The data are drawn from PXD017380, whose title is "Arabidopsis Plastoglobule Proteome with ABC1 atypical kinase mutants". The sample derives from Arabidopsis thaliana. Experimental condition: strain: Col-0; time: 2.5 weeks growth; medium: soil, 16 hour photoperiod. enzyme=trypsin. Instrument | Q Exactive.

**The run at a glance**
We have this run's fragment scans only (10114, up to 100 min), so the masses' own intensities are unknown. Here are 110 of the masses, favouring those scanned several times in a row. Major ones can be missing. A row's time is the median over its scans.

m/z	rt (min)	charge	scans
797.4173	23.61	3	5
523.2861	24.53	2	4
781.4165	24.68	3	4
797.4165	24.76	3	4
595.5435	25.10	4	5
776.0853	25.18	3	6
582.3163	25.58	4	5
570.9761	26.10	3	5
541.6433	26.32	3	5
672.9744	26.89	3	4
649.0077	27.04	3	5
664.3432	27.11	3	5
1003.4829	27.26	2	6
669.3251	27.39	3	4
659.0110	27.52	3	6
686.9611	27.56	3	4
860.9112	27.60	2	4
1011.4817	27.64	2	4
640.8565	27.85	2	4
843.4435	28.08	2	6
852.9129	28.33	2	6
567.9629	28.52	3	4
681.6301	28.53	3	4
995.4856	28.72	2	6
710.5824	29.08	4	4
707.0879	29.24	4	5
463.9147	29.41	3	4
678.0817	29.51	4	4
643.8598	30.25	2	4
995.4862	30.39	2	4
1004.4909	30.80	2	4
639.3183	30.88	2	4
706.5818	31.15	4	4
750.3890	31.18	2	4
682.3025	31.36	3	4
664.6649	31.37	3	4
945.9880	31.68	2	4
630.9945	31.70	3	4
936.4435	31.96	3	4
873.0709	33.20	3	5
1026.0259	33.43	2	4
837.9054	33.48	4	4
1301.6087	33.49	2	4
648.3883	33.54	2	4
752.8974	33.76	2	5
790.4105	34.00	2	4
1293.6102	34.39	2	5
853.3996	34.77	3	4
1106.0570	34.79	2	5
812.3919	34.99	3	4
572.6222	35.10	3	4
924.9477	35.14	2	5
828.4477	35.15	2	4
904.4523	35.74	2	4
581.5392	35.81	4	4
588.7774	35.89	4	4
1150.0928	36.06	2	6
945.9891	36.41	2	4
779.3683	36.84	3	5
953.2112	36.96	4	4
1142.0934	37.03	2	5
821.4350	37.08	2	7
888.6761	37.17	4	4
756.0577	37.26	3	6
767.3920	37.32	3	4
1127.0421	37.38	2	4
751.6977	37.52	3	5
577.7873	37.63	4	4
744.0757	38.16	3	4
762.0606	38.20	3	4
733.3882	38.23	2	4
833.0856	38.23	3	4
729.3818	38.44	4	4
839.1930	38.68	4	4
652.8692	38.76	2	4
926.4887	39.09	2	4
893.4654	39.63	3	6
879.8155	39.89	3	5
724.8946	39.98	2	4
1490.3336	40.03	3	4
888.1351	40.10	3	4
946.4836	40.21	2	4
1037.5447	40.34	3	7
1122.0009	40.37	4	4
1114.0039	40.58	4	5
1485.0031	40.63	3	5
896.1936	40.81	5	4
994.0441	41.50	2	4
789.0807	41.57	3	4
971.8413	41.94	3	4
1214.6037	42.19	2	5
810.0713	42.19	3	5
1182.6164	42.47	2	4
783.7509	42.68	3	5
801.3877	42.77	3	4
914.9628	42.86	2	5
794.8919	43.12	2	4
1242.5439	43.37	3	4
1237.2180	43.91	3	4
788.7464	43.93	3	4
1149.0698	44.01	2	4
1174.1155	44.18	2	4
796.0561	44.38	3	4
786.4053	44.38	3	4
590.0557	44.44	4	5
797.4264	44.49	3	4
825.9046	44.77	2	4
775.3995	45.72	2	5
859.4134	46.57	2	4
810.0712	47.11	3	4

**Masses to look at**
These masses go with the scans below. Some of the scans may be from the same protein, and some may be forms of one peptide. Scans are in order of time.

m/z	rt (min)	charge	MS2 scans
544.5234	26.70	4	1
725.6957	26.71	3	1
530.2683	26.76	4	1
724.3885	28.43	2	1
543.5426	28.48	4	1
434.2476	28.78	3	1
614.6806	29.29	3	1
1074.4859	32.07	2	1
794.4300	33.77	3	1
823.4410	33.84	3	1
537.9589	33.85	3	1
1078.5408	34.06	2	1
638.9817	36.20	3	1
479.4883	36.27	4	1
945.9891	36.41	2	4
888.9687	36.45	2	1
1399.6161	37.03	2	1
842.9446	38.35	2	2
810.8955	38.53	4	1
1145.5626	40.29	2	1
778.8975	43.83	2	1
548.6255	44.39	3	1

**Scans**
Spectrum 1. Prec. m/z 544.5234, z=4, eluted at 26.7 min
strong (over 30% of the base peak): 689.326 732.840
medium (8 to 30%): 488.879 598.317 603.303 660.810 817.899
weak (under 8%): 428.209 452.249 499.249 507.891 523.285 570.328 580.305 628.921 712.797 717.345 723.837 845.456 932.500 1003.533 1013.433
Top hit: AGAEVIGISGDDSASHK[Carbamidomethyl]AFASK (40%) / AGAEVIGISGDDSASH[Carbamidomethyl]KAFASK (30%)
The doubt is over which residue is modified.
Source protein: Peroxiredoxin Q, chloroplastic (PRXQ, Q9LU86), if the peptide is right
Fragment assignments for the leading candidate:
- y4, 452.25
- y5, 523.29
- y7, 845.46
- y8, 932.50
- y9, 1003.53
- y11^2+, 603.30
- y12^2+, 660.81
- y13^2+, 689.33
- y14^2+, 732.84
- y16^2+, 817.90
- b5, 428.21
- b7, 598.32
- y14-18^2+, 723.84
- b7-18, 580.31

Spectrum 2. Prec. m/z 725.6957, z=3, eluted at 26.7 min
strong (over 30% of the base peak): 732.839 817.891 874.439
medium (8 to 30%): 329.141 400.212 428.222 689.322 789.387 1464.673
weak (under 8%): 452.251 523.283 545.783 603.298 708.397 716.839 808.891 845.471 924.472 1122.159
Top hit: AGAEVIGISGDDSASHK[Carbamidomethyl]AFASK (65%) / AGAEVIGISGDDSASH[Carbamidomethyl]KAFASK (10%)
The doubt is over which residue is modified.
Source protein: Peroxiredoxin Q, chloroplastic (PRXQ, Q9LU86), if the peptide is right
Fragment assignments for the leading candidate:
- y4, 452.25
- y5, 523.28
- y6, 708.40
- y7, 845.47
- y10^2+, 545.78
- y11^2+, 603.30
- y13^2+, 689.32
- y14, 1464.67
- y14^2+, 732.84
- y15^2+, 789.39
- y16^2+, 817.89
- y17^2+, 874.44
- b4, 329.14
- b5, 428.22
- y16-18^2+, 808.89

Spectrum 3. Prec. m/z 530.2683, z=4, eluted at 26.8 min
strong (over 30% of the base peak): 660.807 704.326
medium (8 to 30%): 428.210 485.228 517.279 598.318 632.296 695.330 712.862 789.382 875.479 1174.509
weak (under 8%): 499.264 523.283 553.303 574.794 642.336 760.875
Top hit: AGAEVIGISGDDSASHKAFASK (90%)
Source protein: Peroxiredoxin Q, chloroplastic (PRXQ, Q9LU86)
Fragment assignments:
- y5, 523.28
- y8, 875.48
- y10^2+, 517.28
- y11^2+, 574.79
- y12^2+, 632.30
- y13^2+, 660.81
- y14^2+, 704.33
- y15^2+, 760.88
- y16^2+, 789.38
- b5, 428.21
- b7, 598.32
- y14-18^2+, 695.33

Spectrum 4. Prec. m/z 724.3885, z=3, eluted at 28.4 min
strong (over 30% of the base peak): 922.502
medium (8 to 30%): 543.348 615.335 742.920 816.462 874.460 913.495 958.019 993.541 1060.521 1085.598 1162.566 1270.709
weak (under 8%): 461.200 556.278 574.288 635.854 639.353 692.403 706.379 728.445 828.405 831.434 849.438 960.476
Top hit: GQAAPDFTLK[Carbamidomethyl]DQNGKPVSLK (40%)
Source protein: Peroxiredoxin Q, chloroplastic (PRXQ, Q9LU86), if the peptide is right
Fragment assignments:
- y5, 543.35
- y10, 1085.60
- y11, 1270.71
- y11^2+, 635.85
- y12^2+, 692.40
- y13^2+, 742.92
- y14^2+, 816.46
- y16^2+, 922.50
- y17^2+, 958.02
- y18^2+, 993.54
- y16-18^2+, 913.50
- internal PDFT, 461.20
- internal PDFTL, 574.29

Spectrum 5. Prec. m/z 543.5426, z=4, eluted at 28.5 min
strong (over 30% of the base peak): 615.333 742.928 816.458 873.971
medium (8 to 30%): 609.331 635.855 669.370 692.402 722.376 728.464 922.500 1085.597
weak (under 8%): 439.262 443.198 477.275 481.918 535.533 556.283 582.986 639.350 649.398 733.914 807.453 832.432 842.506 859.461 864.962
Top hit: GQAAPDFTLK[Carbamidomethyl]DQNGKPVSLK (40%)
Source protein: Peroxiredoxin Q, chloroplastic (PRXQ, Q9LU86), if the peptide is right
Fragment assignments:
- y7, 728.46
- y8, 842.51
- y10, 1085.60
- y11^2+, 635.86
- y12^2+, 692.40
- y13^2+, 742.93
- y14^2+, 816.46
- y15^2+, 873.97
- y15^3+, 582.99
- y16^2+, 922.50
- y16^3+, 615.33
- y9-17^2+, 477.28
- y13-18^2+, 733.91
- y14-18^2+, 807.45
- y15-18^2+, 864.96

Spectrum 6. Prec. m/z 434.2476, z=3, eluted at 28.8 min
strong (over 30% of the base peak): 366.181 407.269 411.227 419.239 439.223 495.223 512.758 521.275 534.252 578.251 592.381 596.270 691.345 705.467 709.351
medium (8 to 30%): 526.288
Top hit: HIDETLK[Carbamidomethyl]FLK (90%)
Source protein: Peroxiredoxin Q, chloroplastic (PRXQ, Q9LU86)
Fragment assignments:
- y3, 407.27
- y4, 592.38
- y5, 705.47
- b3, 366.18
- b4, 495.22
- b5, 596.27
- b6, 709.35
- b8^2+, 521.28
- b5-18, 578.25
- b6-18, 691.35
- b7-17^2+, 439.22
- b8-17^2+, 512.76

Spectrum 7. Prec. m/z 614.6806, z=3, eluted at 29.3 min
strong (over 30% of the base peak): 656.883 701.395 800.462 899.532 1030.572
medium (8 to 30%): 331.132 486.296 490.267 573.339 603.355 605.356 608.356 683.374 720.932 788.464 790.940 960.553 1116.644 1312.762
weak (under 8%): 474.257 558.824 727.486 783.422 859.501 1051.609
Top hit: SWQKPVGVTAK[Carbamidomethyl]LIDSR (90%)
Source protein: PsbP domain-containing protein 3, chloroplastic (PPD3, Q9S720)
Fragment assignments:
- y4, 490.27
- y5, 603.36
- y6, 788.46
- y7, 859.50
- y8, 960.55
- y10, 1116.64
- y10^2+, 558.82
- y11^2+, 608.36
- y12, 1312.76
- y12^2+, 656.88
- y13^2+, 720.93
- b7, 783.42
- b14^2+, 790.94

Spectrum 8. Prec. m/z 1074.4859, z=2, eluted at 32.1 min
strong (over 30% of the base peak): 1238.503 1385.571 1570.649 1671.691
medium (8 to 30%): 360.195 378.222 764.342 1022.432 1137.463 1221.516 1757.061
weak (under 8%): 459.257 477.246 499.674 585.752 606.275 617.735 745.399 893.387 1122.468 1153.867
Top hit: LYTVTGQFTDEESAEQS[Formyl]SK (40%) / LYTVTGQFTDEESAEQSS[Formyl]K (40%) / LYTVTGQFTDEES[Formyl]AEQSSK (5%)
The doubt is over which residue is modified.
Source protein: PsbP domain-containing protein 3, chloroplastic (PPD3, Q9S720)
Fragment assignments for the leading candidate:
- y5, 606.28
- y7, 764.34
- y8, 893.39
- y9, 1022.43
- y10, 1137.46
- y11, 1238.50
- y12, 1385.57
- y14, 1570.65
- y15, 1671.69
- b3-18, 360.20
- b4-18, 459.26

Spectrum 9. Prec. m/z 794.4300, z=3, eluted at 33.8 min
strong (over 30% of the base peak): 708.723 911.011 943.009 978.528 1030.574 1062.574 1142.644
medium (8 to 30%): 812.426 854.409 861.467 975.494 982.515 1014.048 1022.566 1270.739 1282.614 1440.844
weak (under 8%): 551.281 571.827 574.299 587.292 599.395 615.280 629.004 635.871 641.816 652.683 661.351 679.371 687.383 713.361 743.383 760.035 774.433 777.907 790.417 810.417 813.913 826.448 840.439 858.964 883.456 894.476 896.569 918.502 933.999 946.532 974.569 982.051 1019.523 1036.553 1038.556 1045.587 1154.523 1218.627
Top hit: ASVPAAPAM[Oxidation]EGLKPAISLSENALK (99%)
Source protein: Iron-sulfur assembly protein IscA, chloroplastic (ISCA, Q9XIK3)
Fragment assignments:
- y6, 661.35
- y7, 774.43
- y8, 861.47
- y10, 1045.59
- y11, 1142.64
- y11^2+, 571.83
- y12, 1270.74
- y12^2+, 635.87
- y14, 1440.84
- y16^2+, 858.96
- y17^2+, 894.48
- y18^2+, 943.01
- y19^2+, 978.53
- y20^2+, 1014.05
- y21^2+, 1062.57
- y21^3+, 708.72
- y18-64^2+, 911.01
- y18-18^2+, 934.00
- y19-64^2+, 946.53
- y20-64^2+, 982.05
- y21-64^2+, 1030.57
- internal PAM[Oxidation]EGL, 615.28

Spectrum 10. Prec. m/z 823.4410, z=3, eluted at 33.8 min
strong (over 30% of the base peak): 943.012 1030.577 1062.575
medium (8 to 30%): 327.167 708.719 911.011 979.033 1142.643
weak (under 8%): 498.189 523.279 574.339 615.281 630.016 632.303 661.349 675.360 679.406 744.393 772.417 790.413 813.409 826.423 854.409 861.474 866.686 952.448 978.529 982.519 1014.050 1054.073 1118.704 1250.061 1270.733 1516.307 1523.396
Relative to scan 9, this peptide measures about 87.03 Da heavier. Shared peaks include that scan's y6, y8, y11, y12, y18^2+, y19^2+, y20^2+ and y21^2+.
Top hit: SASVPAAPAM[Oxidation]EGLKPAISLSENALK (90%)
Source protein: Iron-sulfur assembly protein IscA, chloroplastic (ISCA, Q9XIK3)
Fragment assignments:
- y6, 661.35
- y8, 861.47
- y11, 1142.64
- y12, 1270.73
- y18^2+, 943.01
- y19^2+, 978.53
- y20^2+, 1014.05
- y21^2+, 1062.58
- y18-64^2+, 911.01
- y21-64^2+, 1030.58
- b4-18, 327.17
- internal PAM[Oxidation]EGL, 615.28
- y19^2+ isotope, 979.03

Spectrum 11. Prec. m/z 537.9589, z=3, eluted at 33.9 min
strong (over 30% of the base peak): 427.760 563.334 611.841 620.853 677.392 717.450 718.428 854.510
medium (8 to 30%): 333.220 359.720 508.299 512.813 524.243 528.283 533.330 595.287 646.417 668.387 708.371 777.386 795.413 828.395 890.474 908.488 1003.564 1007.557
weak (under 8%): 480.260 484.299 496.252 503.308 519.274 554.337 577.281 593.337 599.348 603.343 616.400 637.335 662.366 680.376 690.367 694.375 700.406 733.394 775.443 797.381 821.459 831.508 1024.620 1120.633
Top hit: EELDTGLHALSIVSK (99%)
Source protein: Protein BOLA1, chloroplastic (BOLA1, Q682I1)
Fragment assignments:
- y3, 333.22
- y5, 533.33
- y6, 646.42
- y7, 717.45
- y8, 854.51
- y8^2+, 427.76
- y9^2+, 484.30
- y10, 1024.62
- y10^2+, 512.81
- y11^2+, 563.33
- y12^2+, 620.85
- y13^2+, 677.39
- b14^2+, 733.39
- y11-18^2+, 554.34
- y12-18^2+, 611.84
- y13-18^2+, 668.39

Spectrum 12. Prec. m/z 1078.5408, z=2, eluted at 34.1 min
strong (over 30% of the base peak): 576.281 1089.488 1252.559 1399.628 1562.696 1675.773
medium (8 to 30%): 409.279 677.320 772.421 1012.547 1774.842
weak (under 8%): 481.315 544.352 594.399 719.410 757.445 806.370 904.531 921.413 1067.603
Top hit: GKPVVLYFYPADETPGC[Propionamide]TK (70%)
Source protein: Peroxiredoxin Q, chloroplastic (PRXQ, Q9LU86), if the peptide is right
Fragment assignments:
- y5, 576.28
- y6, 677.32
- y7, 806.37
- y8, 921.41
- y10, 1089.49
- y11, 1252.56
- y12, 1399.63
- y13, 1562.70
- y14, 1675.77
- y15, 1774.84
- b5, 481.32
- b6, 594.40
- b8, 904.53
- b9, 1067.60
- internal PVVL, 409.28
- internal PVVLYF, 719.41

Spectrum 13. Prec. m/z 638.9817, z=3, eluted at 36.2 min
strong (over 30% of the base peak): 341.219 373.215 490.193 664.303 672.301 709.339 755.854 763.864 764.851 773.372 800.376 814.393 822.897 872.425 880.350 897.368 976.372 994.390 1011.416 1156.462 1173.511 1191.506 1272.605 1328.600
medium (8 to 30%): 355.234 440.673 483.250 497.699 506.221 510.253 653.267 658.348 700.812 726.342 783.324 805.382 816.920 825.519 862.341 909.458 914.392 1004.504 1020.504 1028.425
Top hit: NGVVQLIYNNQFQPEK with an aluminium ion in place of three protons (+23.958 Da); the site is not settled (90%)
Source protein: Peroxiredoxin Q, chloroplastic (PRXQ, Q9LU86)
Fragment assignments:
- y5, 672.30
- y7, 914.39
- y8, 1028.43
- y9, 1191.51
- y11^2+, 709.34
- y12^2+, 773.37
- y13^2+, 822.90
- y14^2+, 872.43
- y6-17, 783.32
- y7-17, 897.37
- y8-17, 1011.42
- y9-18, 1173.51
- y11-17^2+, 700.81
- y12-17^2+, 764.85
- y13-17^2+, 814.39
- internal VQL, 341.22
- internal QLI, 355.23

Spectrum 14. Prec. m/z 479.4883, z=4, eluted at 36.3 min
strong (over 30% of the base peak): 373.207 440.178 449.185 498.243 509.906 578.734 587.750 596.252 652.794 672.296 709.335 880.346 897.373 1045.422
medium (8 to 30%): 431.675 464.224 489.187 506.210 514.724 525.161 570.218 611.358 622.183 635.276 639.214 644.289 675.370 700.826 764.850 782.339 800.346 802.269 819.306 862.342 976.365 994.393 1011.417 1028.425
Top hit: NGVVQLIYNNQFQPEK with an aluminium ion in place of three protons (+23.958 Da) (unlocalised) (40%)
Source protein: Peroxiredoxin Q, chloroplastic (PRXQ, Q9LU86), if the peptide is right
Fragment assignments:
- y5, 672.30
- y6, 800.35
- y8, 1028.43
- y8^2+, 514.72
- y9^2+, 596.25
- y10^2+, 652.79
- y11^2+, 709.34
- b6, 611.36
- y6-18, 782.34
- y7-17, 897.37
- y7-17^2+, 449.19
- y8-17, 1011.42
- y8-17^2+, 506.21
- y9-17^2+, 587.75
- y10-17^2+, 644.29
- y11-17^2+, 700.83
- y12-17^2+, 764.85

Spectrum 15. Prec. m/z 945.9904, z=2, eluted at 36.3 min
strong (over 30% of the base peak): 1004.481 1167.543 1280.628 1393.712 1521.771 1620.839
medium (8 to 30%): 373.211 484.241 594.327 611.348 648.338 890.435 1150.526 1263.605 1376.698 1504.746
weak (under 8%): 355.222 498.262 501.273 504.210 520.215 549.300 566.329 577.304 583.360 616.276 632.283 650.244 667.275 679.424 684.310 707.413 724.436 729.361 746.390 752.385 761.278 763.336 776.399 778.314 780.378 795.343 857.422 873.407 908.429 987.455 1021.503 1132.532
Against scan 13, this peptide measures about 23.96 Da lighter. Shifted by that mass: that scan's y5 to 648.34, y7 to 890.44, y8 to 1004.48, y9 to 1167.54.
Top hit: NGVVQLIYNNQFQPEK (99%)
Source protein: Peroxiredoxin Q, chloroplastic (PRXQ, Q9LU86)
Fragment assignments:
- y3, 373.21
- y4, 501.27
- y5, 648.34
- y6, 776.40
- y7, 890.44
- y8, 1004.48
- y9, 1167.54
- y10, 1280.63
- y11, 1393.71
- y12, 1521.77
- y13, 1620.84
- b5, 498.26
- b6, 611.35
- b7, 724.44
- y4-17, 484.24
- y7-17, 873.41
- y8-17, 987.46
- y9-17, 1150.53
- y10-17, 1263.61
- y11-17, 1376.70
- y12-17, 1504.75
- y12-18^2+, 752.39
- b6-17, 594.33
- b7-17, 707.41
- a6, 583.36
- internal YNNQ, 520.22

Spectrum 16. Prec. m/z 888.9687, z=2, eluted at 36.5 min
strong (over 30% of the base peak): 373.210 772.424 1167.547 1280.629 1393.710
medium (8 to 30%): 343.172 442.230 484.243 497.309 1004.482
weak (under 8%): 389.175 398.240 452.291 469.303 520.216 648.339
Relative to scan 15, this peptide measures about 114.04 Da lighter. The peaks in common include that scan's y3, y5, y8, y9, y10 and y11. Shifted by that mass: that scan's b6 to 497.31 (b5 here).
Top hit: GVVQLIYNNQFQPEK (90%)
Source protein: Peroxiredoxin Q, chloroplastic (PRXQ, Q9LU86)
Fragment assignments:
- y3, 373.21
- y5, 648.34
- y8, 1004.48
- y9, 1167.55
- y10, 1280.63
- y11, 1393.71
- b5, 497.31
- y4-17, 484.24
- internal YNNQ, 520.22

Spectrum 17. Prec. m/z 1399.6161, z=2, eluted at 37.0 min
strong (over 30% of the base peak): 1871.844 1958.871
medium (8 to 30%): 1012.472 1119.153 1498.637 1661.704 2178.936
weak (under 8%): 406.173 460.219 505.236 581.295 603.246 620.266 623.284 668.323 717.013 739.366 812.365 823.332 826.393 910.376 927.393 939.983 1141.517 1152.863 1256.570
Top hit: YGANVDGYSPIYNENEWSASGDVYK (99%)
Source protein: Photosystem II 10 kDa polypeptide, chloroplastic (PSBR, P27202)
Fragment assignments:
- y5, 581.30
- y6, 668.32
- y7, 739.37
- y8, 826.39
- y9, 1012.47
- y10, 1141.52
- y13, 1498.64
- y14, 1661.70
- y16, 1871.84
- y17, 1958.87
- y19, 2178.94
- b4, 406.17
- b5, 505.24
- b6, 620.27
- b9, 927.39
- b6-17, 603.25
- b8-17, 823.33

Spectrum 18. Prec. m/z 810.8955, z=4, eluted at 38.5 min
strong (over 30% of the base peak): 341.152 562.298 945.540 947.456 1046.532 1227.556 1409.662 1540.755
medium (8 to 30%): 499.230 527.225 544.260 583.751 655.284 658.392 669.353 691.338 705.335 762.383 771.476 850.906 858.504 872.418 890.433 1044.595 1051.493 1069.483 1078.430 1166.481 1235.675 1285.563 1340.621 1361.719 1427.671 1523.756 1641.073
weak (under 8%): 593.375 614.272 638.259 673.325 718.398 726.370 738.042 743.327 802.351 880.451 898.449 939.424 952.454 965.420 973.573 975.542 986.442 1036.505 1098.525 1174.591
Top hit: VYTDETNKFEISIPQDWQVGQAEPNGFK (90%)
Source protein: PsbP domain-containing protein 3, chloroplastic (PPD3, Q9S720)
Fragment assignments:
- y5, 562.30
- y6, 691.34
- y7, 762.38
- y8, 890.43
- y9, 947.46
- y10, 1046.53
- y11, 1174.59
- y15^2+, 850.91
- b9, 1098.53
- b10, 1227.56
- b10^2+, 614.27
- b11, 1340.62
- b12, 1427.67
- b13, 1540.76
- y6-18, 673.33
- y8-18, 872.42
- y16-18^2+, 898.45
- b12-18, 1409.66
- b12-18^2+, 705.34
- b13-17, 1523.76
- internal PQDW, 527.23
- internal PQDWQ, 655.28

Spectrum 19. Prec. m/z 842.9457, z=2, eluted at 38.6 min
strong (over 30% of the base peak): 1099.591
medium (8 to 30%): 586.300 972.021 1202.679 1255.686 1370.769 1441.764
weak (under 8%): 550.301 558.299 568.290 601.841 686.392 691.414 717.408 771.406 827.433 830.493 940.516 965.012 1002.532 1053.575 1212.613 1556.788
Top hit: KDWGVPGDLFGALPGR (90%)
Source protein: Peroxiredoxin Q, chloroplastic (PRXQ, Q9LU86)
Fragment assignments:
- y7, 717.41
- y8, 830.49
- y10, 1002.53
- y11, 1099.59
- y11^2+, 550.30
- y13, 1255.69
- y14, 1441.76
- y15, 1556.79
- b5, 586.30
- b5-18, 568.29

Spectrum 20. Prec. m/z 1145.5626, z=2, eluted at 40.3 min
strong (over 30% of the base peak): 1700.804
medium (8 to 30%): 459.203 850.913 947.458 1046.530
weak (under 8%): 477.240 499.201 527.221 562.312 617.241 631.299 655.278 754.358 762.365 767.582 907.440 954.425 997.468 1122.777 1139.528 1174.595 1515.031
Relative to scan 18, this peptide measures about 950.44 Da lighter. Recurring here: scan 18's y7, y9, y10, y11 and y15^2+. Moved by the same mass: scan 18's b12 to 477.24 (b4 here).
Top hit: FEISIPQDWQVGQAEPNGFK (90%)
Source protein: PsbP domain-containing protein 3, chloroplastic (PPD3, Q9S720)
Fragment assignments:
- y7, 762.37
- y9, 947.46
- y10, 1046.53
- y11, 1174.60
- y15, 1700.80
- y15^2+, 850.91
- y16^2+, 907.44
- b4, 477.24
- internal PQDWQV, 754.36

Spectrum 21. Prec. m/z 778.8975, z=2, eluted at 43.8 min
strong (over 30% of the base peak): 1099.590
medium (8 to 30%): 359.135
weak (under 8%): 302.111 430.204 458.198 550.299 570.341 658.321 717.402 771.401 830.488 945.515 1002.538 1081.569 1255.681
Against scan 19, this peptide measures about 128.10 Da lighter. Recurring here: that scan's y7, y8, y10, y11, y11^2+ and y13.
Top hit: DWGVPGDLFGALPGR (99%)
Source protein: Peroxiredoxin Q, chloroplastic (PRXQ, Q9LU86)
Fragment assignments:
- y6, 570.34
- y7, 717.40
- y8, 830.49
- y9, 945.52
- y10, 1002.54
- y11, 1099.59
- y11^2+, 550.30
- y13, 1255.68
- b2, 302.11
- b3, 359.14
- y11-18, 1081.57

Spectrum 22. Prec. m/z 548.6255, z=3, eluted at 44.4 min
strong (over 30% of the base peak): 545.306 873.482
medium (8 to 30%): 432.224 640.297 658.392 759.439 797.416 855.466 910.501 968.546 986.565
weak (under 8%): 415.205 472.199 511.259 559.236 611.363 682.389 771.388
Top hit: DQVESVINTIIEGAR (99%)
Source protein: Nitrogen regulatory protein P-II homolog (GLB1, Q9ZST4)
Fragment assignments:
- y4, 432.22
- y5, 545.31
- y6, 658.39
- y7, 759.44
- y8, 873.48
- y9, 986.57
- b4, 472.20
- b5, 559.24
- b7, 771.39
- y8-18, 855.47
- y9-18, 968.55
- b6-18, 640.30

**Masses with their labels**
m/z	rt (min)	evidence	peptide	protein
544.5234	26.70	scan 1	AGAEVIGISGDDSASHK[Carbamidomethyl]AFASK (only a guess)	PRXQ, if the peptide is right
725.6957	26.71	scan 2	AGAEVIGISGDDSASHK[Carbamidomethyl]AFASK (uncertain)	PRXQ, if the peptide is right
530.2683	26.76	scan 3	AGAEVIGISGDDSASHKAFASK	PRXQ
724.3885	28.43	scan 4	GQAAPDFTLK[Carbamidomethyl]DQNGKPVSLK (only a guess)	PRXQ, if the peptide is right
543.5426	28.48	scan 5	GQAAPDFTLK[Carbamidomethyl]DQNGKPVSLK (only a guess)	PRXQ, if the peptide is right
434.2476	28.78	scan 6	HIDETLK[Carbamidomethyl]FLK	PRXQ
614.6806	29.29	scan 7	SWQKPVGVTAK[Carbamidomethyl]LIDSR	PPD3
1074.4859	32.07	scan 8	LYTVTGQFTDEESAEQS[Formyl]SK (site uncertain)	PPD3
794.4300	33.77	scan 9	ASVPAAPAM[Oxidation]EGLKPAISLSENALK	ISCA
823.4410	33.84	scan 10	SASVPAAPAM[Oxidation]EGLKPAISLSENALK	ISCA
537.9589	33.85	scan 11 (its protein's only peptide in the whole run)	EELDTGLHALSIVSK	BOLA1 (rests on one peptide)
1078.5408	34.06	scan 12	GKPVVLYFYPADETPGC[Propionamide]TK (uncertain)	PRXQ, if the peptide is right
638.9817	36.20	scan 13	NGVVQLIYNNQFQPEK + an aluminium ion in place of three protons (+23.958 Da) (site open)	PRXQ
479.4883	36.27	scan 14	NGVVQLIYNNQFQPEK with an aluminium ion in place of three protons (+23.958 Da); the site is not settled (only a guess)	PRXQ, if the peptide is right
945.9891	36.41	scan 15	NGVVQLIYNNQFQPEK	PRXQ
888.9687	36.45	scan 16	GVVQLIYNNQFQPEK	PRXQ
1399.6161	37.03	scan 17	YGANVDGYSPIYNENEWSASGDVYK	PSBR
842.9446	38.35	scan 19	KDWGVPGDLFGALPGR	PRXQ
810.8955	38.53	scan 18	VYTDETNKFEISIPQDWQVGQAEPNGFK	PPD3
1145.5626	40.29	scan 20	FEISIPQDWQVGQAEPNGFK	PPD3
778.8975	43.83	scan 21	DWGVPGDLFGALPGR	PRXQ
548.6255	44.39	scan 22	DQVESVINTIIEGAR	GLB1

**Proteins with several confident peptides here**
- Scans 3, 6, 13, 15, 16, 19 and 21: 6 peptides of Peroxiredoxin Q, chloroplastic (PRXQ, Q9LU86). These scans cover residues 128-149, 166-181 and 189-214 of its 216 residues. Scans 1, 2, 4, 5, 12 and 14 may belong here too.
- Scans 7, 8, 18 and 20: 4 peptides of PsbP domain-containing protein 3, chloroplastic (PPD3, Q9S720). These scans cover residues 90-117, 166-181 and 218-236 of its 247 residues.
- Scans 9 and 10: 2 peptides of Iron-sulfur assembly protein IscA, chloroplastic (ISCA, Q9XIK3). These scans cover residues 56-80 of its 180 residues.